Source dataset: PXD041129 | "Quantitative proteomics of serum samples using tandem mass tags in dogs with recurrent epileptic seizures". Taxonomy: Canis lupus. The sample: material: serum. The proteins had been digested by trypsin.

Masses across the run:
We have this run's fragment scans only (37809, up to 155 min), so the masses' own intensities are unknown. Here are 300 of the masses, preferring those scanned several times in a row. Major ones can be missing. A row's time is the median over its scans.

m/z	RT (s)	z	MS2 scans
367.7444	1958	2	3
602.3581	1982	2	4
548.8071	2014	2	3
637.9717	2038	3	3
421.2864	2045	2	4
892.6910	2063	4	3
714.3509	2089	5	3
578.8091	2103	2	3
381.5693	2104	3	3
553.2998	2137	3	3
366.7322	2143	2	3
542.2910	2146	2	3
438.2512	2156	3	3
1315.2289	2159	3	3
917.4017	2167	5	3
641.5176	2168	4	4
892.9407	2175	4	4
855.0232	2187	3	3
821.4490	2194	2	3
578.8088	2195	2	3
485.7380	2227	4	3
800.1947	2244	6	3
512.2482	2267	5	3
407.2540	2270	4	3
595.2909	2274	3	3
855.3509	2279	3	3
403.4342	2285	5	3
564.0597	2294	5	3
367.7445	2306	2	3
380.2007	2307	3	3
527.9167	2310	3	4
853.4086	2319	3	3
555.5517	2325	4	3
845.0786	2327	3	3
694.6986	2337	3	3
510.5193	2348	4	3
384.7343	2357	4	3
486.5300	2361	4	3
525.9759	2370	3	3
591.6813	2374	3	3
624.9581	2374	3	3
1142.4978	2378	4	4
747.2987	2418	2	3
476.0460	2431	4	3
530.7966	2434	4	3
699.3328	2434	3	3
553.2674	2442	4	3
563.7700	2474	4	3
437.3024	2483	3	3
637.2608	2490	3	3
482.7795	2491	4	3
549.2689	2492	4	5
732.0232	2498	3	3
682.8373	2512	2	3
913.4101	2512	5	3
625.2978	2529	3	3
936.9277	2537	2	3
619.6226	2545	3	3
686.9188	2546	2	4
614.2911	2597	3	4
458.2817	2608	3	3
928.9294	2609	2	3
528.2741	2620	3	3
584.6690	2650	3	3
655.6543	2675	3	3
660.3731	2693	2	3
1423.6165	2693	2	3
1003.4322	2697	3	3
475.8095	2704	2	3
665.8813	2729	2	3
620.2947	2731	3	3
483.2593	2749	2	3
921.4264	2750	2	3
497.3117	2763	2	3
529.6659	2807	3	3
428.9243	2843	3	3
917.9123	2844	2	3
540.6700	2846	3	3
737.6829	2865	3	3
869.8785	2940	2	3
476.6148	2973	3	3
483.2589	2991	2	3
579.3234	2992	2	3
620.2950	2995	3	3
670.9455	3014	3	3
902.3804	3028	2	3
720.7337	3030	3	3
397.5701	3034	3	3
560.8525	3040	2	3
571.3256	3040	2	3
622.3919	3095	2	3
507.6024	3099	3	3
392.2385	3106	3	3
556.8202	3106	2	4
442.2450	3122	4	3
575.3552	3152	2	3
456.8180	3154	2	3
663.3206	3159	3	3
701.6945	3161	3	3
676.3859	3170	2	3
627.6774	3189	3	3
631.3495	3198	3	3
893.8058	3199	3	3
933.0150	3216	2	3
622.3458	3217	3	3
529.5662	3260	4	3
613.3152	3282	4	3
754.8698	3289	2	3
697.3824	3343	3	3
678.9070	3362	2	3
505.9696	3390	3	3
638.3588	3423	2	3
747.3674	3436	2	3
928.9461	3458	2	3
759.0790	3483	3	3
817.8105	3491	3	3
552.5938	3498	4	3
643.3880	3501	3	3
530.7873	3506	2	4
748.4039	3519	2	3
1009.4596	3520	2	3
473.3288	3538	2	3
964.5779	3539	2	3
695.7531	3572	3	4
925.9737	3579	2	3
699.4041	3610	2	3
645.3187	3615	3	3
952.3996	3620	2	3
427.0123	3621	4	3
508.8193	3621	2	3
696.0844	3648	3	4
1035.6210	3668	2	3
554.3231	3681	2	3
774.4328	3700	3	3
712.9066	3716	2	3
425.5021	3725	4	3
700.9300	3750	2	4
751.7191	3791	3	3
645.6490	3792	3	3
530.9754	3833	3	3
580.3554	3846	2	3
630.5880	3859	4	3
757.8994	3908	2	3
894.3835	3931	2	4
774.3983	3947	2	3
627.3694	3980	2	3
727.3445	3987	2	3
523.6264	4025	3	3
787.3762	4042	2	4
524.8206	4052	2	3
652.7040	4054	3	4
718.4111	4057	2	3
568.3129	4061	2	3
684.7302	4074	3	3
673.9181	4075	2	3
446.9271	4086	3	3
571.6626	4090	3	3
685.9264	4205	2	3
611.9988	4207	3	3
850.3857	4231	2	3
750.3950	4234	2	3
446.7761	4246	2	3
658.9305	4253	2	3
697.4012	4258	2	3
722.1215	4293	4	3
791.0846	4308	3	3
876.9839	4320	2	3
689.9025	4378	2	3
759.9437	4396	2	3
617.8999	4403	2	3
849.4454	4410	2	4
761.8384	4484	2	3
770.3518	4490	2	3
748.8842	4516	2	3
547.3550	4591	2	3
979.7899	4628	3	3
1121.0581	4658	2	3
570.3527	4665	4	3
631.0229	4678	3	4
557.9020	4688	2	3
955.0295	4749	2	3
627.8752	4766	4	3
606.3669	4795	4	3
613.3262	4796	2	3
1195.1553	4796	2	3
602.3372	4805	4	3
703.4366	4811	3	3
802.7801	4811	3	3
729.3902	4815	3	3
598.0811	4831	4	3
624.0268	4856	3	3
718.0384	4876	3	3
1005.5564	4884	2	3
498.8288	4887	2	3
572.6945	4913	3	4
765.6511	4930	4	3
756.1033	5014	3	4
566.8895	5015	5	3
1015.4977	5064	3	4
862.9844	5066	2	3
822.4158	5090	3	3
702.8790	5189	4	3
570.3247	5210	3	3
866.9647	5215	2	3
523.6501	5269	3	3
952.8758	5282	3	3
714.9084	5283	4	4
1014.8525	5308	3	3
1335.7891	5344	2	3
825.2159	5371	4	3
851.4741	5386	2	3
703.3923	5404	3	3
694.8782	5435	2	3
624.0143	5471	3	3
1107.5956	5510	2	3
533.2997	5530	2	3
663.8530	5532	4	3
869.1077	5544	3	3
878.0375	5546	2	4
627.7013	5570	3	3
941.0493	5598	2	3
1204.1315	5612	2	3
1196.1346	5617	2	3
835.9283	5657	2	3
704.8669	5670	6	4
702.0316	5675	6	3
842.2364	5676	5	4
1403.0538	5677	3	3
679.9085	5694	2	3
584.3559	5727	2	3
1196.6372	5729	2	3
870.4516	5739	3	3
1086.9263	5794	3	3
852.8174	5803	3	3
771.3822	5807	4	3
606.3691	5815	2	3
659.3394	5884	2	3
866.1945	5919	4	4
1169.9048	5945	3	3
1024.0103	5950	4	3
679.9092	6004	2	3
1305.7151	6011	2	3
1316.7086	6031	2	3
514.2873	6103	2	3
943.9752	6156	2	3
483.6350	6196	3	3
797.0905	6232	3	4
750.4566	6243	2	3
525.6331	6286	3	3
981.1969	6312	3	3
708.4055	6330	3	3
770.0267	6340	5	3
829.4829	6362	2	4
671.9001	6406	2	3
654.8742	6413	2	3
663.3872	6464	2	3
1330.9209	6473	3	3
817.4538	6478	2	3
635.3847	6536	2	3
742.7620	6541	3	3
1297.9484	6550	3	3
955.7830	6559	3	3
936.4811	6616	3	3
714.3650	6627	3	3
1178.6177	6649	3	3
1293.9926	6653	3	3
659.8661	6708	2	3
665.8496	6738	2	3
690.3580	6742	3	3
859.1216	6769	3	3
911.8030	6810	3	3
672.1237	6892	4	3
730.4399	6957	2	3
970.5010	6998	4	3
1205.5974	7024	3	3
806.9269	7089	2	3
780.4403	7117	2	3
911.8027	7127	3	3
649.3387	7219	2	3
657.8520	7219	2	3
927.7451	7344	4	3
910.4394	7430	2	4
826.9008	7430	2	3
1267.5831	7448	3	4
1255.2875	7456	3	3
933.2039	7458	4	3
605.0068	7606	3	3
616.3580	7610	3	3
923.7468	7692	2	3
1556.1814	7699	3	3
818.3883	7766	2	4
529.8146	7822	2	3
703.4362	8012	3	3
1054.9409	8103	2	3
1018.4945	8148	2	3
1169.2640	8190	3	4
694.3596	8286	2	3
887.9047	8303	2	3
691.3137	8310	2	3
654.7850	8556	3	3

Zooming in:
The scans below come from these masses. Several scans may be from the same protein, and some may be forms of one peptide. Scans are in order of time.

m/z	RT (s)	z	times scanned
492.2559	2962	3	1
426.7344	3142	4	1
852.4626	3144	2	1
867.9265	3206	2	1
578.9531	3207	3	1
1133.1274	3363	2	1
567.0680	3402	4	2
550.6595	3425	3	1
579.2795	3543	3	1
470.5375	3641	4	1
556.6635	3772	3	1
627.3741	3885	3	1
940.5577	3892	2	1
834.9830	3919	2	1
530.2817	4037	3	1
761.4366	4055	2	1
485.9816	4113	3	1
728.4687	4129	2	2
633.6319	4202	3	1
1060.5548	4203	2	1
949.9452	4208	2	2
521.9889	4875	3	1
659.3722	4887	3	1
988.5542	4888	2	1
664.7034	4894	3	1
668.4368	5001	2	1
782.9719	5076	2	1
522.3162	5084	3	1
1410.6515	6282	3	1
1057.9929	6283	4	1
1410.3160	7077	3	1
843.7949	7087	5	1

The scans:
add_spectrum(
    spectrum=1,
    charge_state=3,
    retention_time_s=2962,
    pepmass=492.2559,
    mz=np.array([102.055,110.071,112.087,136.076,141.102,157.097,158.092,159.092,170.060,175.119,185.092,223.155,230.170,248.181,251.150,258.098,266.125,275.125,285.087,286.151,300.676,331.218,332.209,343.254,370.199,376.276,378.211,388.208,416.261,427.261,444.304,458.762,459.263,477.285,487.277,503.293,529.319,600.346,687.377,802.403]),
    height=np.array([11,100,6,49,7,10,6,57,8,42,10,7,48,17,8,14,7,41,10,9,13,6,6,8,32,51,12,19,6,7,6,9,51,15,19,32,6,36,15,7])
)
Identified fragments: y1 175.119; y3 416.261; y4 503.293; y5 600.346; y5^2 300.676; y6 687.377; y7 802.403; b2 275.125; b3 388.208; b4 487.277; y1-17 158.092; y2-17 286.151; b3-18 370.199; int SP-28 157.097; int SP 185.092; int HI-28 223.155; int HI 251.150; immonium H 110.071; immonium R-17 112.087; immonium W 159.092
Match: HHIVWDSPSLQR
Reliability: secure, 99%
Other candidates: none in contention

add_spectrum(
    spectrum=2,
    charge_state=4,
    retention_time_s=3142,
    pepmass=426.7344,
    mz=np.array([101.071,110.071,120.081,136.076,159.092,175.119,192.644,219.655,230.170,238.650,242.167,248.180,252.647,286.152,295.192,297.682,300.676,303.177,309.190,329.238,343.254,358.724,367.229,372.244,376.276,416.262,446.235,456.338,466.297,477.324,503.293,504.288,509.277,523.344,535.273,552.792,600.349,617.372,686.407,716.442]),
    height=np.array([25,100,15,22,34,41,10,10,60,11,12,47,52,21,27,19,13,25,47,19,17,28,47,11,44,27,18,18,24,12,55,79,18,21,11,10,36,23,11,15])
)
Compared with scan 1, this peptide measures about 229.16 Da heavier. Shared peaks include scan 1's y1, y3, y4, y5 and y5^2. Moved by the same mass: that scan's b2 to 504.288, b3 to 617.372, b4 to 716.442.
Identified fragments: y1 175.119; y2 303.177; y3 416.262; y4 503.293; y5 600.349; y5^2 300.676; b1 367.229; b2 504.288; b2^2 252.647; b3 617.372; b3^2 309.190; b4 716.442; b4^2 358.724; b6^2 509.277; b7^2 552.792; y2-17 286.152; y9-18^2 535.273; immonium Q 101.071; immonium H 110.071; immonium W 159.092; cleaved tag 230.170
Match: [TMT6plex]-HHIVWDSPSLQR
Reliability: secure, 99%
Other candidates: none in contention

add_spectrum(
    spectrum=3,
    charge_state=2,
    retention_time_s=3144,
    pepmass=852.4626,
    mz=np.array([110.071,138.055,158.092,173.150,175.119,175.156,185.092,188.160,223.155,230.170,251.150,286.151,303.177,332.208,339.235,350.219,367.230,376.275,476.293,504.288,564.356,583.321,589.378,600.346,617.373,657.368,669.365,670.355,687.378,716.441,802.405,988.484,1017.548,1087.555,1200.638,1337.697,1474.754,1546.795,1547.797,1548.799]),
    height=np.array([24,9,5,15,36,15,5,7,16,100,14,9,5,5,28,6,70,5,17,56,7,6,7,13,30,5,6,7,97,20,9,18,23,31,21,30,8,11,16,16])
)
The same neutral mass as scan 2, at another charge and at about the same time. The peaks in common include that scan's b1, b2, b3, b4, y1, y2 and y5.
Identified fragments: y1 175.119; y2 303.177; y5 600.346; y6 687.378; y7 802.405; y8 988.484; y9 1087.555; y10 1200.638; y11 1337.697; b1 367.230; b2 504.288; b3 617.373; b4 716.441; b6 1017.548; y1-17 158.092; y2-17 286.151; y5-17 583.321; y6-18 669.365; y6-17 670.355; a1 339.235; a2 476.293; a3 589.378; int SP 185.092; int HI-28 223.155; int HI 251.150; int HIV 350.219; immonium H 110.071; cleaved tag 230.170
Match: [TMT6plex]-HHIVWDSPSLQR
Reliability: secure, 99%
Other candidates: none in contention

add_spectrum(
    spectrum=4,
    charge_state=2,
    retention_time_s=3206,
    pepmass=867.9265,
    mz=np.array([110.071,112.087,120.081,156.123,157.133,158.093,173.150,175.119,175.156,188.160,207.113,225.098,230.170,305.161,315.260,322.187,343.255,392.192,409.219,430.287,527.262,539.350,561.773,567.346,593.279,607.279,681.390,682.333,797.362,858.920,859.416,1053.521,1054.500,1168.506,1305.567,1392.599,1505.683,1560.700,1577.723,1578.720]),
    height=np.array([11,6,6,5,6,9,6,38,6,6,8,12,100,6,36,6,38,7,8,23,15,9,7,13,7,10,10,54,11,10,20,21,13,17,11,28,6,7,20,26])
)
Identified fragments: y1 175.119; y2 322.187; y3 409.219; y5 682.333; y6 797.362; y9 1168.506; y10 1305.567; y11 1392.599; b1 343.255; b2 430.287; b3 567.346; b4 681.390; b7 1053.521; b7^2 527.262; b8^2 607.279; y1-17 158.093; y2-17 305.161; y3-17 392.192; a1 315.260; a3 539.350; parent-18^2 858.920; parent-17^2 859.416; int SH 225.098; immonium H 110.071; immonium R-17 112.087; immonium F 120.081; cleaved tag 230.170
Match: [TMT6plex]-ISHNQEDC[Carbamidomethyl]ISFR
Reliability: secure, 99%
Other candidates: none in contention

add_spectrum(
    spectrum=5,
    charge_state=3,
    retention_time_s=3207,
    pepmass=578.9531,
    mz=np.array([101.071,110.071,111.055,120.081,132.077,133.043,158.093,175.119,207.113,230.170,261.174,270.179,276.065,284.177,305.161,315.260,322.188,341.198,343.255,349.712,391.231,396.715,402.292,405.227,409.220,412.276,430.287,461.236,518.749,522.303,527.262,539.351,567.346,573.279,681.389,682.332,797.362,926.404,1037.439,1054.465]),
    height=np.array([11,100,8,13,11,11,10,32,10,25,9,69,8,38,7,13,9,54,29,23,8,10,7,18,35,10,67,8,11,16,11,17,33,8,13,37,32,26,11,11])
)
The same neutral mass as scan 4, in a different charge state and at about the same time. Recurring here: that scan's b3, b4, b7^2, y1, y2, y3, y5 and y6.
Identified fragments: y1 175.119; y2 322.188; y3 409.220; y4 522.303; y5 682.332; y6 797.362; y7 926.404; y8 1054.465; b1 343.255; b2 430.287; b3 567.346; b3^2 284.177; b4 681.389; b4^2 341.198; b5^2 405.227; b7^2 527.262; y1-17 158.093; y2-17 305.161; y8-17 1037.439; b2-18 412.276; b5-17^2 396.715; b6-17^2 461.236; b7-17^2 518.749; a1 315.260; a2 402.292; a3 539.351; parent-17^3 573.279; int DC[Carbamidomethyl] 276.065; immonium Q 101.071; immonium H 110.071; immonium F 120.081; immonium C(cam) 133.043; cleaved tag 230.170
Match: [TMT6plex]-ISHNQEDC[Carbamidomethyl]ISFR
Reliability: secure, 99%
Other candidates: none in contention

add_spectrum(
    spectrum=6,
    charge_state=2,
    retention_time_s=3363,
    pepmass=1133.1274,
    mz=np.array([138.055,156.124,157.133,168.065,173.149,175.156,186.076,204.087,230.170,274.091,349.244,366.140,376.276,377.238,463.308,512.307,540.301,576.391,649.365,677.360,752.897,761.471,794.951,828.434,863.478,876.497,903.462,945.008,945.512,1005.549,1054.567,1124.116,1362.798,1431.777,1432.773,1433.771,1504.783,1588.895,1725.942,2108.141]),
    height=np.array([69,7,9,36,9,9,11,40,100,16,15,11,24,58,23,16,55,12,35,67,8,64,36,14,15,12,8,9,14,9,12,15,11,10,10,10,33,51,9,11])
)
Identified fragments: y1 376.276; y2 463.308; y3 576.391; y5 761.471; y6 876.497; y7 1005.549; y8 1362.798; y10 1588.895; y10^2 794.951; y11 1725.942; y11^2 863.478; y12^2 945.008; b1 377.238; b2 540.301; b3 677.360; b5 903.462; b8 1504.783; b8^2 752.897; a1 349.244; a2 512.307; a3 649.365; parent-18^2 1124.116; int PEK[TMT6plex]ED 828.434; cleaved tag 230.170; y12^2 isotope 945.512
Match: [TMT6plex]-FYHPEK[TMT6plex]EDGQLSK[TMT6plex]
Reliability: secure, 99%
Other candidates: none in contention

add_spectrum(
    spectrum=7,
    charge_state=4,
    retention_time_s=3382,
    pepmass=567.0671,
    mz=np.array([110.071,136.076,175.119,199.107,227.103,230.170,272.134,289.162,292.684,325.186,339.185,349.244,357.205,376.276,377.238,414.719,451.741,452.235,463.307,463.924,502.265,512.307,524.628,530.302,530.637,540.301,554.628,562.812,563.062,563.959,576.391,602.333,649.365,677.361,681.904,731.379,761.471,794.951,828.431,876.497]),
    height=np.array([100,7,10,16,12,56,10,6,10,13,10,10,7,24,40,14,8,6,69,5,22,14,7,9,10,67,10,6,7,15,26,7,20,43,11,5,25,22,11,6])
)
Same neutral mass as scan 6, in a different charge state and at about the same time. Shared peaks include that scan's b2, b3, y1, y2, y3, y5, y6 and y10^2.
Identified fragments: y1 376.276; y2 463.307; y3 576.391; y5 761.471; y6 876.497; y8^2 681.904; y10^2 794.951; y10^3 530.302; b1 377.238; b2 540.301; b3 677.361; b3^2 339.185; b5^2 452.235; b7^3 463.924; b8^3 502.265; b10^3 563.959; a1 349.244; a2 512.307; a3 649.365; parent-17^4 562.812; int PE-28 199.107; int PE 227.103; int K[TMT6plex]ED 602.333; int EK[TMT6plex]ED 731.379; int PEK[TMT6plex]ED 828.431; immonium H 110.071; immonium Y 136.076; cleaved tag 230.170; y10^3 isotope 530.637; parent-17^4 isotope 563.062
Match: [TMT6plex]-FYHPEK[TMT6plex]EDGQLSK[TMT6plex]
Reliability: secure, 99%
Other candidates: none in contention

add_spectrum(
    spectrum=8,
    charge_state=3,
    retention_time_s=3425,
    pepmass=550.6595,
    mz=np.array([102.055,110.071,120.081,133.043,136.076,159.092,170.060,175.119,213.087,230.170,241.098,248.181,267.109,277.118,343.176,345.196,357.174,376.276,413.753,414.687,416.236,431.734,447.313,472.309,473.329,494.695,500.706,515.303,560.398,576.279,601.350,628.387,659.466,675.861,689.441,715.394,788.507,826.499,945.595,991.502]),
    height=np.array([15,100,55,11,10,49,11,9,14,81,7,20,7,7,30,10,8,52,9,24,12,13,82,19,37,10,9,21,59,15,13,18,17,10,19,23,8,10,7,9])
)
Identified fragments: y1 376.276; y2 447.313; y3 560.398; y4 659.466; y5 788.507; b2 472.309; b3 601.350; b4 715.394; b5^2 431.734; b6 991.502; immonium E 102.055; immonium F 120.081; cleaved tag 230.170
Match: K[TMT6plex]NENFEVIAK[TMT6plex]
Reliability: probable, 95%
Other candidates: none in contention

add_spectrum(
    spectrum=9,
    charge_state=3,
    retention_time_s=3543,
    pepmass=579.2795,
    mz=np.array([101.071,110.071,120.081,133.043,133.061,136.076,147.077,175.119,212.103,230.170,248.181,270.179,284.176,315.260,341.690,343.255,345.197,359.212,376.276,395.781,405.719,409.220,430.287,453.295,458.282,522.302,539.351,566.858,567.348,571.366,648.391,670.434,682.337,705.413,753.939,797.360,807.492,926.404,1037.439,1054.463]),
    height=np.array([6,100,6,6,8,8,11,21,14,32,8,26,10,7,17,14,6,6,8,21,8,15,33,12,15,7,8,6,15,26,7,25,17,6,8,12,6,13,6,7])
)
Compared with scan 4, this peptide measures about 0.98 Da heavier. The peaks in common include that scan's b1, b2, b3, y1, y3, y5 and y6.
Identified fragments: y1 175.119; y3 409.220; y4 522.302; y5 682.337; y6 797.360; y7 926.404; y8 1054.463; b1 343.255; b2 430.287; b3 567.348; b3^2 284.176; b4^2 341.690; b5^2 405.719; y8-17 1037.439; a1 315.260; a3 539.351; immonium Q 101.071; immonium H 110.071; immonium F 120.081; immonium C(cam) 133.043; cleaved tag 230.170
Match: [TMT6plex]-ISHN[Deamidated]QEDC[Carbamidomethyl]ISFR
Reliability: secure, 99%
Other candidates: none in contention

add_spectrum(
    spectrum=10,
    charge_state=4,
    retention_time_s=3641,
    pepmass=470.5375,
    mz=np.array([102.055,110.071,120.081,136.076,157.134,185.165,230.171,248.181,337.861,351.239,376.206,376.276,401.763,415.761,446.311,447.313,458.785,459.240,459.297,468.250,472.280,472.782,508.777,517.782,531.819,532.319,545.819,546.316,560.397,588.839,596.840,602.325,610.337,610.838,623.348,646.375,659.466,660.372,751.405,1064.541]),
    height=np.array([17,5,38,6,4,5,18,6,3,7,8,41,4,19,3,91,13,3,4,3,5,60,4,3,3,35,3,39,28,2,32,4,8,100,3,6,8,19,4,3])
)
Relative to scan 8, this peptide measures about 229.16 Da heavier. The peaks in common include scan 8's y1, y2, y3 and y4. Shifted by that mass, divided by the ion's charge: scan 8's b5^2 to 546.316.
Identified fragments: y1 376.276; y2 447.313; y3 560.397; y4 659.466; b2^2 351.239; b3^2 415.761; b4^2 472.782; b5^2 546.316; b6^2 610.838; b7^2 660.372; b6-17^2 602.325; immonium E 102.055; immonium F 120.081; cleaved tag 230.171
Match: [TMT6plex]-K[TMT6plex]NENFEVIAK[TMT6plex]
Reliability: secure, 99%
Other candidates: none in contention

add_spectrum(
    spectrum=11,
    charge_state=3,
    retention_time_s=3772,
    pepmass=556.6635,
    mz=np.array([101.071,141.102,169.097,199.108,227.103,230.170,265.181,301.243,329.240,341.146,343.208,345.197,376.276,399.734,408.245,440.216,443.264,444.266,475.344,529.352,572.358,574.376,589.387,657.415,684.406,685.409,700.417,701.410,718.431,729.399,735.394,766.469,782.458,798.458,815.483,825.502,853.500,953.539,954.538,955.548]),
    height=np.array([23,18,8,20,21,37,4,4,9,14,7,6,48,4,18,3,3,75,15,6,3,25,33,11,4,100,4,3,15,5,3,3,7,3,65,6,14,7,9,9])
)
Identified fragments: y1 376.276; y2 475.344; y3 589.387; y4 718.431; y5 815.483; y5^2 408.245; b1 329.240; b2 444.266; b4 685.409; b5 782.458; b6 853.500; y3-17 572.358; y4-18 700.417; y4-17 701.410; y5-17 798.458; y5-17^2 399.734; a1 301.243; a3 529.352; a4 657.415; a6 825.502; int PA-28 141.102; int PA 169.097; int PE-28 199.108; int PE 227.103; int PEN 341.146; int PENV 440.216; immonium Q 101.071; cleaved tag 230.170
Match: [TMT6plex]-VDIQPAPENVK[TMT6plex]
Reliability: secure, 99%
Other candidates: none in contention

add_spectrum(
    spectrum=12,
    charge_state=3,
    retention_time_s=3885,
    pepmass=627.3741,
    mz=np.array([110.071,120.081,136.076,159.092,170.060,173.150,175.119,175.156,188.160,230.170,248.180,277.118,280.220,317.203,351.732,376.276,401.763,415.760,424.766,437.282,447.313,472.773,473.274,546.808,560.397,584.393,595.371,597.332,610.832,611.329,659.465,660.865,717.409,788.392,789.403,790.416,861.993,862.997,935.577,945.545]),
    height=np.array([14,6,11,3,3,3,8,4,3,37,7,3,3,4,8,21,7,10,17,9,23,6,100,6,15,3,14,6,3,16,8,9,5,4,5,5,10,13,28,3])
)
Against scan 10, the neutral mass is about 0.98 Da heavier. Recurring here: scan 10's b3^2, y1, y2, y3 and y4. Shifted by that mass, divided by the ion's charge: that scan's b4^2 to 473.274, b5^2 to 546.808, b6^2 to 611.329, b7^2 to 660.865.
Identified fragments: y1 376.276; y2 447.313; y3 560.397; y4 659.465; y6 935.577; b3^2 415.760; b4 945.545; b4^2 473.274; b5^2 546.808; b6^2 611.329; b7^2 660.865; b8^2 717.409; int FE 277.118; immonium F 120.081; cleaved tag 230.170
Match: [TMT6plex]-K[TMT6plex]NEN[Deamidated]FEVIAK[TMT6plex]
Reliability: probable, 90%
Other candidates: [TMT6plex]-K[TMT6plex]N[Deamidated]ENFEVIAK[TMT6plex] - outside chance, 10%
Same sequence; the site is what is uncertain.

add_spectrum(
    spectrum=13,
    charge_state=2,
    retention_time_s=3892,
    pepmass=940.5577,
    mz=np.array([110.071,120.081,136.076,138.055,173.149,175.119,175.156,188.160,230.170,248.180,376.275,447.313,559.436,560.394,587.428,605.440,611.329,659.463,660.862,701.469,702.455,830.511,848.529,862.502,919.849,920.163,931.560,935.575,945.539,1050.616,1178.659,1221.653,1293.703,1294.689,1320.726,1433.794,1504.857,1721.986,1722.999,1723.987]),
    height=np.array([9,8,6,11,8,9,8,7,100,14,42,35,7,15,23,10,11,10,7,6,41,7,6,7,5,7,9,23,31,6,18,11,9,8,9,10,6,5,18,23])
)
Same neutral mass as scan 12, in a different charge state and at about the same time. The peaks in common include that scan's b4, b6^2, b7^2, y1, y2, y3, y4 and y6.
Identified fragments: y1 376.275; y2 447.313; y3 560.394; y4 659.463; y6 935.575; y7 1050.616; y9 1293.703; b1 587.428; b2 701.469; b3 830.511; b4 945.539; b6 1221.653; b6^2 611.329; b7 1320.726; b7^2 660.862; b8 1433.794; b9 1504.857; a1 559.436; parent-18^2 931.560; immonium F 120.081; cleaved tag 230.170
Match: [TMT6plex]-K[TMT6plex]NEN[Deamidated]FEVIAK[TMT6plex]
Reliability: favoured, 65%
Other candidates: [TMT6plex]-K[TMT6plex]N[Deamidated]ENFEVIAK[TMT6plex] - outside chance, 30%
Same sequence; the site is what is uncertain.

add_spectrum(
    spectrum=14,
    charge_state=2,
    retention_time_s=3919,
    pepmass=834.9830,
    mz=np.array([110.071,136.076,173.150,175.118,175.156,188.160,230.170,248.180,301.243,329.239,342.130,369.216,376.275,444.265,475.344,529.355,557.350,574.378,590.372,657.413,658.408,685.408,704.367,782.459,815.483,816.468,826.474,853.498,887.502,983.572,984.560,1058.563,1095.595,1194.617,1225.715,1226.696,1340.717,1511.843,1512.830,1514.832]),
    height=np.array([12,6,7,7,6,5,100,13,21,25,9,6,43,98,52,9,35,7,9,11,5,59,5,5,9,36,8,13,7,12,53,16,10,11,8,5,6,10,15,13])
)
Compared with scan 11, the neutral mass is about 0.98 Da heavier. The peaks in common include scan 11's b1, b2, b4, b5, b6, y1 and y2. Moved by the same mass: that scan's y3 to 590.372, y5 to 816.468.
Identified fragments: y1 376.275; y2 475.344; y3 590.372; y5 816.468; y6 887.502; y7 984.560; y10 1340.717; b1 329.239; b2 444.265; b3 557.350; b4 685.408; b5 782.459; b6 853.498; b9 1194.617; y8-17 1095.595; a1 301.243; a3 529.355; a4 657.413; parent-17^2 826.474; int PEN[Deamidated] 342.130; cleaved tag 230.170
Match: [TMT6plex]-VDIQPAPEN[Deamidated]VK[TMT6plex]
Reliability: secure, 99%
Other candidates: none in contention

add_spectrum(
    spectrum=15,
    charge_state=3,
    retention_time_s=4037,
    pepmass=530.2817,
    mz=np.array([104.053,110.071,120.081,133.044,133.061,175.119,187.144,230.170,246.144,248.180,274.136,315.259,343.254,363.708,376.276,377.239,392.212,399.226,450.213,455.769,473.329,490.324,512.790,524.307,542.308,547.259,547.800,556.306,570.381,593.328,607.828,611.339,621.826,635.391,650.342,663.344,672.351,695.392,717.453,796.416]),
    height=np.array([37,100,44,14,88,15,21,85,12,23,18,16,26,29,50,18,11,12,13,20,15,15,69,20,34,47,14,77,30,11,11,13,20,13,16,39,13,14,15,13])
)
Identified fragments: y1 133.061; y2 246.144; b4^2 363.708; b5^2 399.226; b6^2 455.769; b7^2 512.790; b8^2 556.306; b9^2 621.826; b10^2 672.351; y5-18 547.259; b10-18^2 663.344; immonium M 104.053; cleaved tag 230.170
Match: [TMT6plex]-RPQDALNSMTLN
Reliability: secure, 99%
Other candidates: none in contention

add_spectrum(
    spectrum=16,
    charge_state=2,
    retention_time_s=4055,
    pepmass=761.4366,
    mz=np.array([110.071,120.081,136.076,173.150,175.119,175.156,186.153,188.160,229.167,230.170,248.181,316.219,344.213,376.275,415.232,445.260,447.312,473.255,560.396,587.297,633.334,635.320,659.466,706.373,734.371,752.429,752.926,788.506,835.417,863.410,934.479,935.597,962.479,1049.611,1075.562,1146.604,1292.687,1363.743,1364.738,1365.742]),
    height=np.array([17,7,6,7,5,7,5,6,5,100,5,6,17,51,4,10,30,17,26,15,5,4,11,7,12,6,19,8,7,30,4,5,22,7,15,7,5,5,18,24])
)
Relative to scan 8, the neutral mass is about 128.10 Da lighter. Shared peaks include that scan's y1, y2, y3, y4 and y5. Moved by the same mass: that scan's b2 to 344.213 (b1 here), b3 to 473.255 (b2 here), b4 to 587.297 (b3 here), b6 to 863.410 (b5 here).
Identified fragments: y1 376.275; y2 447.312; y3 560.396; y4 659.466; y5 788.506; y7 1049.611; b1 344.213; b2 473.255; b3 587.297; b4 734.371; b5 863.410; b6 962.479; b7 1075.562; b8 1146.604; a1 316.219; a2 445.260; a4 706.373; a5 835.417; a6 934.479; parent-18^2 752.429; parent-17^2 752.926; immonium F 120.081; cleaved tag 230.170
Match: [TMT6plex]-NENFEVIAK[TMT6plex]
Reliability: secure, 99%
Other candidates: none in contention

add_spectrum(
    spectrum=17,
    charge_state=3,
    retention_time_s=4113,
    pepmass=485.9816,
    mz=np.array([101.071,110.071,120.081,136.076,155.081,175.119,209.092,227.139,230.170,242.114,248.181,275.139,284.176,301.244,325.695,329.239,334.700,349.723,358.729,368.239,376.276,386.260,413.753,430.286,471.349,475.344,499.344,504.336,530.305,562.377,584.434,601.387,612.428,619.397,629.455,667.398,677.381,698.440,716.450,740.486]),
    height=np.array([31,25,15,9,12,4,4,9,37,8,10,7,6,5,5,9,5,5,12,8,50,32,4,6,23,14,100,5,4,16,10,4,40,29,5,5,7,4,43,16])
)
Identified fragments: y1 376.276; y2 475.344; y3 562.377; y4 619.397; y5 716.450; y5^2 358.729; b1 329.239; b2 386.260; b3 499.344; b4 612.428; b5 740.486; y4-18 601.387; y5-18 698.440; y5-18^2 349.723; y6-18^2 413.753; a1 301.244; a3 471.349; a4 584.434; int PG 155.081; int PGS 242.114; immonium Q 101.071; cleaved tag 230.170
Match: [TMT6plex]-VGLIQPGSVK[TMT6plex]
Reliability: secure, 99%
Other candidates: none in contention

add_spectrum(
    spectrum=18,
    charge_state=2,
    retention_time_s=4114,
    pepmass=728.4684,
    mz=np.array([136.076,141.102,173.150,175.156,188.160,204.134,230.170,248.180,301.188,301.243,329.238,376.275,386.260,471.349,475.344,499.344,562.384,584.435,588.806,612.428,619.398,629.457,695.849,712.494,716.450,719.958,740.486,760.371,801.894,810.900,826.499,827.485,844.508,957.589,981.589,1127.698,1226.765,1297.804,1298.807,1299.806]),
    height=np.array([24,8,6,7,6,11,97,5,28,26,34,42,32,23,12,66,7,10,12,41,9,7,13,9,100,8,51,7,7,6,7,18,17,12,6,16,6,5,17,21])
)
Same neutral mass as scan 17, in a different charge state and at about the same time. Recurring here: that scan's b2, b3, b4, b5, y1, y2, y4 and y5.
Identified fragments: y1 376.275; y2 475.344; y4 619.398; y5 716.450; y6 844.508; y7 957.589; y9 1127.698; b1 329.238; b2 386.260; b3 499.344; b4 612.428; b5 740.486; b8 981.589; y6-18 826.499; y6-17 827.485; a1 301.243; a3 471.349; a4 584.435; a5 712.494; parent-17^2 719.958; cleaved tag 230.170
Match: [TMT6plex]-VGLIQPGSVK[TMT6plex]
Reliability: secure, 99%
Other candidates: none in contention

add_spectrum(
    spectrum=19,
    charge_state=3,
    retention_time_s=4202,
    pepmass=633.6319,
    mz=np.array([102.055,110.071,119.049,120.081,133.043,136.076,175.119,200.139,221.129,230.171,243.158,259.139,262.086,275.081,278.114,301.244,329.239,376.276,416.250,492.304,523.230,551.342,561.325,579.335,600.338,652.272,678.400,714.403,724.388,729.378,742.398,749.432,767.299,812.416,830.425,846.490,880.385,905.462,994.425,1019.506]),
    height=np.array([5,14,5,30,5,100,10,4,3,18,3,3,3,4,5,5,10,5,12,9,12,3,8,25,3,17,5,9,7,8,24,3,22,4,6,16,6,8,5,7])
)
Identified fragments: y1 175.119; y4 523.230; y5 652.272; y6 767.299; y7 880.385; y8 994.425; b1 329.239; b2 492.304; b3 579.335; b4 742.398; b5 905.462; b6 1019.506; y2-17 259.139; b3-18 561.325; b4-18 724.388; a1 301.244; a3 551.342; a4 714.403; int C[Carbamidomethyl]T 262.086; int YN 278.114; immonium E 102.055; immonium C(cam) 133.043; immonium Y 136.076; cleaved tag 230.171
Match: [TMT6plex]-VYSYYNLDESC[Carbamidomethyl]TR
Reliability: secure, 99%
Other candidates: none in contention
Another precursor seems to contribute: [TMT6plex]-WPSETFTC[Carbamidomethyl]NVVHPASNTK[TMT6plex] (4+), giving y1 376.276; b3 600.338; y4 678.400; b4 729.378; y5 749.432; b5 830.425; y6 846.490

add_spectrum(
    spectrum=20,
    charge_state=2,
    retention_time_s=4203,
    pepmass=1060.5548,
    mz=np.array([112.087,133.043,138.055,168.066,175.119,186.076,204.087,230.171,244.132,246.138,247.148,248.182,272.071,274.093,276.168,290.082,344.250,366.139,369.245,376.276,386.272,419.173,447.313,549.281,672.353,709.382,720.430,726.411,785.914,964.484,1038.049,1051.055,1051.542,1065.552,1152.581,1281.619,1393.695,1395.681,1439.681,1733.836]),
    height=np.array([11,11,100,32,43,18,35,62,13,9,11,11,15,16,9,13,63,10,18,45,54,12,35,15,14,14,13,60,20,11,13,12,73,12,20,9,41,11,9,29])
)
Identified fragments: y1 175.119; y2 276.168; y4 549.281; y12 1393.695; y15 1733.836; b1 386.272; b4 726.411; b10^2 672.353; b12^2 785.914; y3-17 419.173; b4-17 709.382; b15-17^2 964.484; parent-18^2 1051.055; parent-17^2 1051.542; immonium R-17 112.087; immonium C(cam) 133.043; cleaved tag 230.171
Match: [TMT6plex]-RPQDALNSMTLNIC[Carbamidomethyl]TR as its M+1 isotope
Reliability: probable, 90%
Other candidates: none in contention

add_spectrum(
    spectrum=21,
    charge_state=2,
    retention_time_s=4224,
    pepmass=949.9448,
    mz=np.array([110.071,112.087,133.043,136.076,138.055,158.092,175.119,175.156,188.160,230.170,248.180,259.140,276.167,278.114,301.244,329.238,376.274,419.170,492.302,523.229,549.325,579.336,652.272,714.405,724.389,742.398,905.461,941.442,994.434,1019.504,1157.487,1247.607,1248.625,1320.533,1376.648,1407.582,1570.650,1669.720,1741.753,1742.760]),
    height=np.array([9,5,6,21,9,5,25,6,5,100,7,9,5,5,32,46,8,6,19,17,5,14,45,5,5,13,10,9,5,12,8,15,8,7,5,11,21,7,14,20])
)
The same neutral mass as scan 19, at another charge and at about the same time. Shared peaks include that scan's b3, b4, b5, b6, y1, y4, y5 and y8.
Identified fragments: y1 175.119; y2 276.167; y4 523.229; y5 652.272; y8 994.434; y9 1157.487; y11 1407.582; y12 1570.650; b1 329.238; b2 492.302; b3 579.336; b4 742.398; b5 905.461; b6 1019.504; b8 1247.607; b9 1376.648; y1-17 158.092; y2-17 259.140; y3-17 419.170; b4-18 724.389; a1 301.244; a4 714.405; int YN 278.114; immonium R-17 112.087; immonium C(cam) 133.043; immonium Y 136.076; cleaved tag 230.170
Match: [TMT6plex]-VYSYYNLDESC[Carbamidomethyl]TR
Reliability: secure, 99%
Other candidates: none in contention

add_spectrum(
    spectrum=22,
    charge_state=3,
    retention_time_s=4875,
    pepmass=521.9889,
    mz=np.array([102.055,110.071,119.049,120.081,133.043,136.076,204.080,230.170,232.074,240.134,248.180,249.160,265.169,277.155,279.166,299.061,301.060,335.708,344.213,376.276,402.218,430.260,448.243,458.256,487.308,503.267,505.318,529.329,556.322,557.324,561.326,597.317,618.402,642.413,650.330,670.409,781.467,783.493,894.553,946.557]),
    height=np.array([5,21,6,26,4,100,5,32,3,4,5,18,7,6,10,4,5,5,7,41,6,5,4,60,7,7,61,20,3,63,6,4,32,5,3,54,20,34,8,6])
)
Identified fragments: y1 376.276; y2 505.318; y3 618.402; y4 781.467; y5 894.553; b1 344.213; b2 458.256; b3 557.324; b4 670.409; b5 783.493; b6 946.557; y2-18 487.308; a2 430.260; a3 529.329; a4 642.413; int LY-28 249.160; int LY 277.155; immonium E 102.055; immonium Y 136.076; cleaved tag 230.170
Match: [TMT6plex]-NNVILYLEK[TMT6plex]
Reliability: secure, 99%
Other candidates: none in contention

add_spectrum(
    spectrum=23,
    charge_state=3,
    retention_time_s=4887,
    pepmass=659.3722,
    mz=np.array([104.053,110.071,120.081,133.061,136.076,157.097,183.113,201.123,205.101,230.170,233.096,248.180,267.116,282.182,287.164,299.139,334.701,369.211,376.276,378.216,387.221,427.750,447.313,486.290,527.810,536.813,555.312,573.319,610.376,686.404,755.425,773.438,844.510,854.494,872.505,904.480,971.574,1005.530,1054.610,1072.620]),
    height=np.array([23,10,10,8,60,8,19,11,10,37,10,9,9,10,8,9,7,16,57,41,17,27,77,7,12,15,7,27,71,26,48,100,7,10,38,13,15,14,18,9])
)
Identified fragments: y1 376.276; y2 447.313; y3 610.376; y4^2 387.221; y5 904.480; y6 1005.530; b4 573.319; b5 686.404; b6 773.438; b7 872.505; b8 971.574; b9 1072.620; b4-18 555.312; b6-18 755.425; b7-18 854.494; b9-18 1054.610; a7 844.510; int LS-18 183.113; int LS 201.123; int TM-28 205.101; int TM 233.096; immonium M 104.053; immonium Y 136.076; cleaved tag 230.170
Match: [TMT6plex]-GQGTLSVVTMYYAK[TMT6plex]
Reliability: secure, 99%
Other candidates: none in contention

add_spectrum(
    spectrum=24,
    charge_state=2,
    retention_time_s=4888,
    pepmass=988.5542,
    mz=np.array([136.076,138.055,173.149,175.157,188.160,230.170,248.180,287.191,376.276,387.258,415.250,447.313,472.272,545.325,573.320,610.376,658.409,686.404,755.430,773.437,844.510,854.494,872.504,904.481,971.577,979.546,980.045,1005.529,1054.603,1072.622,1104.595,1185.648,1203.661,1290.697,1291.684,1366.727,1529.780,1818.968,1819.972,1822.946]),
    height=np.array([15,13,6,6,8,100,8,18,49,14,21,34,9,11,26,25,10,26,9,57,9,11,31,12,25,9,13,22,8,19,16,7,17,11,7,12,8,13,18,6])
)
The same neutral mass as scan 23, in a different charge state and at about the same time. Recurring here: scan 23's b7, b8, b9, y1, y2, y3, y5 and y6.
Identified fragments: y1 376.276; y2 447.313; y3 610.376; y5 904.481; y6 1005.529; y7 1104.595; y9 1290.697; b1 287.191; b2 415.250; b3 472.272; b4 573.320; b5 686.404; b6 773.437; b7 872.504; b8 971.577; b9 1072.622; b10 1203.661; b11 1366.727; b12 1529.780; b6-18 755.430; b7-18 854.494; b9-18 1054.603; b10-18 1185.648; a2 387.258; a4 545.325; a5 658.409; a7 844.510; parent-18^2 979.546; parent-17^2 980.045; immonium Y 136.076; cleaved tag 230.170
Match: [TMT6plex]-GQGTLSVVTMYYAK[TMT6plex]
Reliability: secure, 99%
Other candidates: none in contention

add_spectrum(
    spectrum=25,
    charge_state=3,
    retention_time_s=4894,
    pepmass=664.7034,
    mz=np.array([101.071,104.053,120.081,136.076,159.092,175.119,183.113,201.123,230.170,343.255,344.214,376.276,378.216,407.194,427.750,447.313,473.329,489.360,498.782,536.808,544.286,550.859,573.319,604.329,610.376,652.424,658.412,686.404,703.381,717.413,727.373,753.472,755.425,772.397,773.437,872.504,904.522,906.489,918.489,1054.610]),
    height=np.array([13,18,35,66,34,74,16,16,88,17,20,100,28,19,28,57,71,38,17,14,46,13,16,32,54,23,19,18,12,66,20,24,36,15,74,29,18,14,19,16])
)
Relative to scan 23, this peptide measures about 15.99 Da heavier. The peaks in common include scan 23's b4, b5, b6, b7, y1, y2 and y3.
Identified fragments: y1 376.276; y2 447.313; y3 610.376; b4 573.319; b5 686.404; b6 773.437; b7 872.504; b6-18 755.425; b9-18 1054.610; a5 658.412; immonium Q 101.071; immonium M 104.053; immonium Y 136.076; cleaved tag 230.170
Match: [TMT6plex]-GQGTLSVVTM[Oxidation]YYAK[TMT6plex]
Reliability: secure, 98%
Other candidates: none in contention
Another precursor seems to contribute: [TMT6plex]-NPYLPPETVTYLK[TMT6plex] (3+), giving y2 489.360; b3 604.329; y3 652.424; b4 717.413; y4 753.472

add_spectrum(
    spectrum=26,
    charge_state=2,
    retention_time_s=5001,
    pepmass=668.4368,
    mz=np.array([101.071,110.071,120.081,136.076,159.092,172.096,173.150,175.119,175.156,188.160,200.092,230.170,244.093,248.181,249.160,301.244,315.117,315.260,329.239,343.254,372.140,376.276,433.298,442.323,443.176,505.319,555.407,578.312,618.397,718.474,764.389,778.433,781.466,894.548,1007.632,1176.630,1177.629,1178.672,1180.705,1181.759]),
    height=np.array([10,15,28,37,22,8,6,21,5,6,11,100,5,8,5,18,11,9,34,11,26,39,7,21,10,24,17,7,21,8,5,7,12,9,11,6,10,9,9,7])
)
Relative to scan 22, this peptide measures about 228.09 Da lighter. The peaks in common include scan 22's y1, y2, y3, y4 and y5. Moved by the same mass: scan 22's b3 to 329.239 (b1 here), b4 to 442.323 (b2 here), b5 to 555.407 (b3 here), b6 to 718.474 (b4 here).
Identified fragments: y1 376.276; y2 505.319; y3 618.397; y4 781.466; y5 894.548; y6 1007.632; b1 329.239; b2 442.323; b3 555.407; b4 718.474; a1 301.244; immonium Y 136.076; cleaved tag 230.170
Match: [TMT6plex]-VILYLEK[TMT6plex]
Reliability: secure, 99%
Other candidates: none in contention

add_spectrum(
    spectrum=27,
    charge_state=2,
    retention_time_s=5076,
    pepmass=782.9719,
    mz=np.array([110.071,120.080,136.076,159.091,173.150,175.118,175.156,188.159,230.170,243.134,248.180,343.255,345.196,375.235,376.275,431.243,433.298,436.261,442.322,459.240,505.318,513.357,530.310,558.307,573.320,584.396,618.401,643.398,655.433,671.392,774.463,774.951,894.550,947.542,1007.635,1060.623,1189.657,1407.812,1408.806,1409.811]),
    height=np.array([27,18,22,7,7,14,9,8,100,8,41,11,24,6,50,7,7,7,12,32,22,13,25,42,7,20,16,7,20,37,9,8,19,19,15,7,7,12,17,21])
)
Relative to scan 22, this peptide measures about 0.98 Da heavier. The peaks in common include that scan's y1, y2, y3 and y5. Moved by the same mass: scan 22's b1 to 345.196, b2 to 459.240, b3 to 558.307, b4 to 671.392, b6 to 947.542.
Identified fragments: y1 376.275; y2 505.318; y3 618.401; y5 894.550; y6 1007.635; b1 345.196; b2 459.240; b3 558.307; b4 671.392; b6 947.542; b7 1060.623; b8 1189.657; a2 431.243; a3 530.310; a4 643.398; parent-17^2 774.463; int LE 243.134; immonium Y 136.076; cleaved tag 230.170
Match: [TMT6plex]-N[Deamidated]NVILYLEK[TMT6plex]
Reliability: secure, 98%
Other candidates: none in contention

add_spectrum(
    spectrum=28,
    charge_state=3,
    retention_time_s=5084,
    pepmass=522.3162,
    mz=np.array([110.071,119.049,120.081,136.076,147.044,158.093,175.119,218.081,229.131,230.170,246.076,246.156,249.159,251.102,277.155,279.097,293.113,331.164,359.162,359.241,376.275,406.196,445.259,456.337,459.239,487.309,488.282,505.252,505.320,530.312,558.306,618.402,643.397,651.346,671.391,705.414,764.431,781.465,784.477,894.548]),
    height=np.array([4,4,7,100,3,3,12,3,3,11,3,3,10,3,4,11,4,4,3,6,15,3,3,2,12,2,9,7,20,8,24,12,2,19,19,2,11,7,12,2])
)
The same neutral mass as scan 27, in a different charge state and at about the same time. A modification may sit on another residue here, which would move the fragments between the two sites. Recurring here: that scan's b2, b3, b4, y1, y2, y3 and y5.
Identified fragments: y1 376.275; y2 505.320; y3 618.402; y4 781.465; y5 894.548; b2 459.239; b3 558.306; b4 671.391; b5 784.477; y2-18 487.309; y4-17 764.431; a3 530.312; a4 643.397; int LY-28 249.159; int LY 277.155; int YLE 406.196; immonium Y 136.076; cleaved tag 230.170
Match: [TMT6plex]-NN[Deamidated]VILYLEK[TMT6plex]
Reliability: uncertain, 50%
Other candidates: [TMT6plex]-N[Deamidated]NVILYLEK[TMT6plex] - uncertain, 50%
Same sequence; the site is what is uncertain.

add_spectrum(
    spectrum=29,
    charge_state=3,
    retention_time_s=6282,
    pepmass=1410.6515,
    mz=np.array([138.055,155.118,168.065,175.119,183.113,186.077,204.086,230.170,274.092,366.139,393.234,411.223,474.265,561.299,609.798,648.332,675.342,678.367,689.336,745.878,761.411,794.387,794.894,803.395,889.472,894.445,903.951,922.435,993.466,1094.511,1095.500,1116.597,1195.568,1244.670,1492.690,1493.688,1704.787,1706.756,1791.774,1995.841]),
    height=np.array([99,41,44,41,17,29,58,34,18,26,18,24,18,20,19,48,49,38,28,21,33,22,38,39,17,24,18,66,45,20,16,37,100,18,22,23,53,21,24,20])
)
Identified fragments: y1 175.119; y4 474.265; y5 561.299; y6 648.332; y7 761.411; y8 889.472; y10 1116.597; y13 1492.690; y15 1704.787; b1 393.234; b4 678.367; b6 922.435; b7 993.466; b8 1094.511; a6 894.445; cleaved tag 230.170; y13 isotope 1493.688
Match: [TMT6plex]-YLGDEDATM[Oxidation]SILDISMMTGFSPDTC[Carbamidomethyl]DLNQLSSGIER as its M+2 isotope
Reliability: uncertain, 50%
Other candidates: [TMT6plex]-YLGDEDATMSILDISM[Oxidation]MTGFSPDTC[Carbamidomethyl]DLNQLSSGIER as its M+2 isotope - outside chance, 20%; [TMT6plex]-YLGDEDATMSILDISMM[Oxidation]TGFSPDTC[Carbamidomethyl]DLNQLSSGIER as its M+2 isotope - outside chance, 20%
Same sequence; the site is what is uncertain.

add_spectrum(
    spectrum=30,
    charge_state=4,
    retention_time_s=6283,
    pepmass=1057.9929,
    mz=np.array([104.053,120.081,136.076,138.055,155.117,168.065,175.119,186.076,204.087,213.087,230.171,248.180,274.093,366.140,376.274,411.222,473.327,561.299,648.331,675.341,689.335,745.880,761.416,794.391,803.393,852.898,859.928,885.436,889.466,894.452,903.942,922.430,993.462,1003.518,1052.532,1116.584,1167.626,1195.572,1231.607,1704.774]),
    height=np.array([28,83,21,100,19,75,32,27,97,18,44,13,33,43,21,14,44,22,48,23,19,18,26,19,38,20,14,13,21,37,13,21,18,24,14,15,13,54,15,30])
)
Identified fragments: y1 175.119; y5 561.299; y6 648.331; y7 761.416; y8 889.466; y9 1003.518; y10 1116.584; y11 1231.607; y15 1704.774; y15^2 852.898; b6 922.430; b7 993.462; immonium M 104.053; immonium F 120.081; immonium Y 136.076; cleaved tag 230.171
Match: [TMT6plex]-YLGDEDATM[Oxidation]SILDISMMTGFSPDTC[Carbamidomethyl]DLNQLSSGIER as its M+1 isotope
Reliability: uncertain, 40%
Other candidates: [TMT6plex]-YLGDEDATMSILDISMM[Oxidation]TGFSPDTC[Carbamidomethyl]DLNQLSSGIER as its M+1 isotope - outside chance, 25%; [TMT6plex]-YLGDEDATMSILDISM[Oxidation]MTGFSPDTC[Carbamidomethyl]DLNQLSSGIER as its M+1 isotope - outside chance, 25%
Same sequence; the site is what is uncertain.

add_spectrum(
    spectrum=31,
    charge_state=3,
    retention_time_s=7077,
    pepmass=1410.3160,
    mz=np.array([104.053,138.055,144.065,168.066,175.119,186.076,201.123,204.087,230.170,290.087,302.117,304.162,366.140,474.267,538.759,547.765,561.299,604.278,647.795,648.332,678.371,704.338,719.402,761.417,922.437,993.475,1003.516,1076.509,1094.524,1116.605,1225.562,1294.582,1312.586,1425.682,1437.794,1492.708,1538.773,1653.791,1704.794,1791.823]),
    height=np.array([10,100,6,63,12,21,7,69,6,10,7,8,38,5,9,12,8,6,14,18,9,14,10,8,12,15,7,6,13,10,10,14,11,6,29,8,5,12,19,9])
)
Identified fragments: y1 175.119; y2 304.162; y4 474.267; y5 561.299; y6 648.332; y7 761.417; y9 1003.516; y10 1116.605; y13 1492.708; y15 1704.794; y16 1791.823; b4 678.371; b6 922.437; b7 993.475; b8 1094.524; b9 1225.562; b10 1312.586; b11 1425.682; b12 1538.773; b13 1653.791; b8-18 1076.509; b10-18 1294.582; immonium M 104.053; cleaved tag 230.170
Match: [TMT6plex]-YLGDEDATMSILDISMM[Oxidation]TGFSPDTC[Carbamidomethyl]DLNQLSSGIER as its M+1 isotope
Reliability: uncertain, 50%
Other candidates: [TMT6plex]-YLGDEDATMSILDISM[Oxidation]MTGFSPDTC[Carbamidomethyl]DLNQLSSGIER as its M+1 isotope - uncertain, 50%
Same sequence; the site is what is uncertain.

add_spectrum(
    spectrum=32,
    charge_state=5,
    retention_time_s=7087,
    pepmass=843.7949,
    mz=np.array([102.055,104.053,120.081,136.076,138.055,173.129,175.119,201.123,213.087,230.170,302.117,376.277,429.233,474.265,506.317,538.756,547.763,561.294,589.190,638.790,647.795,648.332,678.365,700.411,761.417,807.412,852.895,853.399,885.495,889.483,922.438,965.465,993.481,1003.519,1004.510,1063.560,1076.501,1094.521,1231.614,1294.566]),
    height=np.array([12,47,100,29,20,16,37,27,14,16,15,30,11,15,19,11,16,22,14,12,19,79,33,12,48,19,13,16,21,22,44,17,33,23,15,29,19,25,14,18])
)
Identified fragments: y1 175.119; y4 474.265; y5 561.294; y6 648.332; y7 761.417; y8 889.483; y9 1003.519; y11 1231.614; y15^2 852.895; b2 506.317; b4 678.365; b5 807.412; b6 922.438; b7 993.481; b8 1094.521; b8-18 1076.501; b10-18 1294.566; int SI-28 173.129; int SI 201.123; int PD 213.087; int SILD 429.233; int PDTC[Carbamidomethyl]D 589.190; immonium E 102.055; immonium M 104.053; immonium F 120.081; immonium Y 136.076; cleaved tag 230.170; y15^2 isotope 853.399
Match: [TMT6plex]-YLGDEDATMSILDISMMTGFSPDTC[Carbamidomethyl]DLNQLSSGIER as its M+3 isotope
Reliability: probable, 90%
Other candidates: none in contention

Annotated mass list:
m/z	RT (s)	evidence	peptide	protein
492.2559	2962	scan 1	HHIVWDSPSLQR	Complement C3 (A0A8C0NYP3)
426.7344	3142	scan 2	[TMT6plex]-HHIVWDSPSLQR	Complement C3 (A0A8C0NYP3)
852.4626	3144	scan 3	[TMT6plex]-HHIVWDSPSLQR	Complement C3 (A0A8C0NYP3)
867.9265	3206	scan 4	[TMT6plex]-ISHNQEDC[Carbamidomethyl]ISFR	Complement C3 (A0A8C0NYP3)
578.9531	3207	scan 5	[TMT6plex]-ISHNQEDC[Carbamidomethyl]ISFR	Complement C3 (A0A8C0NYP3)
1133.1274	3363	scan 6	[TMT6plex]-FYHPEK[TMT6plex]EDGQLSK[TMT6plex]	Complement C3 (A0A8C0NYP3)
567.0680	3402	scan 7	[TMT6plex]-FYHPEK[TMT6plex]EDGQLSK[TMT6plex]	Complement C3 (A0A8C0NYP3)
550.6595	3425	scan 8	K[TMT6plex]NENFEVIAK[TMT6plex]	Complement C3 (A0A8C0NYP3)
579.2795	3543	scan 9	[TMT6plex]-ISHN[Deamidated]QEDC[Carbamidomethyl]ISFR	Complement C3 (A0A8C0NYP3)
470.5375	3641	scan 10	[TMT6plex]-K[TMT6plex]NENFEVIAK[TMT6plex]	Complement C3 (A0A8C0NYP3)
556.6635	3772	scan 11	[TMT6plex]-VDIQPAPENVK[TMT6plex]	Complement C3 (A0A8C0NYP3)
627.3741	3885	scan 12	[TMT6plex]-K[TMT6plex]NEN[Deamidated]FEVIAK[TMT6plex] (site uncertain)	Complement C3 (A0A8C0NYP3)
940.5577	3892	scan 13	[TMT6plex]-K[TMT6plex]NEN[Deamidated]FEVIAK[TMT6plex] (site uncertain)	Complement C3 (A0A8C0NYP3)
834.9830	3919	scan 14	[TMT6plex]-VDIQPAPEN[Deamidated]VK[TMT6plex]	Complement C3 (A0A8C0NYP3)
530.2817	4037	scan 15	[TMT6plex]-RPQDALNSMTLN	Complement C3 (A0A8C0NYP3)
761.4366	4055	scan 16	[TMT6plex]-NENFEVIAK[TMT6plex]	Complement C3 (A0A8C0NYP3)
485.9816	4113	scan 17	[TMT6plex]-VGLIQPGSVK[TMT6plex]	Complement C3 (A0A8C0NYP3)
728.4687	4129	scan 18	[TMT6plex]-VGLIQPGSVK[TMT6plex]	Complement C3 (A0A8C0NYP3)
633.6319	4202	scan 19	[TMT6plex]-VYSYYNLDESC[Carbamidomethyl]TR	Complement C3 (A0A8C0NYP3)
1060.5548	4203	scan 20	[TMT6plex]-RPQDALNSMTLNIC[Carbamidomethyl]TR as its M+1 isotope	Complement C3 (A0A8C0NYP3)
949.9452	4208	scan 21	[TMT6plex]-VYSYYNLDESC[Carbamidomethyl]TR	Complement C3 (A0A8C0NYP3)
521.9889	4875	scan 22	[TMT6plex]-NNVILYLEK[TMT6plex]	Complement C3 (A0A8C0NYP3)
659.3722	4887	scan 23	[TMT6plex]-GQGTLSVVTMYYAK[TMT6plex]	Complement C3 (A0A8C0NYP3)
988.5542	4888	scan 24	[TMT6plex]-GQGTLSVVTMYYAK[TMT6plex]	Complement C3 (A0A8C0NYP3)
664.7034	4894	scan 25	[TMT6plex]-GQGTLSVVTM[Oxidation]YYAK[TMT6plex]	Complement C3 (A0A8C0NYP3)
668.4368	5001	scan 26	[TMT6plex]-VILYLEK[TMT6plex]	Complement C3 (A0A8C0NYP3)
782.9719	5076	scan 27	[TMT6plex]-N[Deamidated]NVILYLEK[TMT6plex]	Complement C3 (A0A8C0NYP3)
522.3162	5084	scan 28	[TMT6plex]-NN[Deamidated]VILYLEK[TMT6plex] (site uncertain)	Complement C3 (A0A8C0NYP3)
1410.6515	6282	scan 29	[TMT6plex]-YLGDEDATM[Oxidation]SILDISMMTGFSPDTC[Carbamidomethyl]DLNQLSSGIER as its M+2 isotope (site uncertain)	Complement C3 (A0A8C0NYP3)
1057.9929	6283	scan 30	[TMT6plex]-YLGDEDATM[Oxidation]SILDISMMTGFSPDTC[Carbamidomethyl]DLNQLSSGIER as its M+1 isotope (site uncertain)	Complement C3 (A0A8C0NYP3)
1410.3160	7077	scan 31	[TMT6plex]-YLGDEDATMSILDISMM[Oxidation]TGFSPDTC[Carbamidomethyl]DLNQLSSGIER as its M+1 isotope (site uncertain)	Complement C3 (A0A8C0NYP3)
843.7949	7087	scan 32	[TMT6plex]-YLGDEDATMSILDISMMTGFSPDTC[Carbamidomethyl]DLNQLSSGIER as its M+3 isotope	Complement C3 (A0A8C0NYP3)

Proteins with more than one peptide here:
- Scans 1, 2, 3, 4, 5, 6, 7, 8, 9, 10, 11, 12, 13, 14, 15, 16, 17, 18, 19, 20, 21, 22, 23, 24, 25, 26, 27, 28, 29, 30, 31 and 32: 14 peptides of Complement C3 (C3, A0A8C0NYP3). These scans cover residues 1359-1370, 1376-1385, 1388-1401, 1415-1477, 1492-1512 and 1519-1554 of its 1713 residues.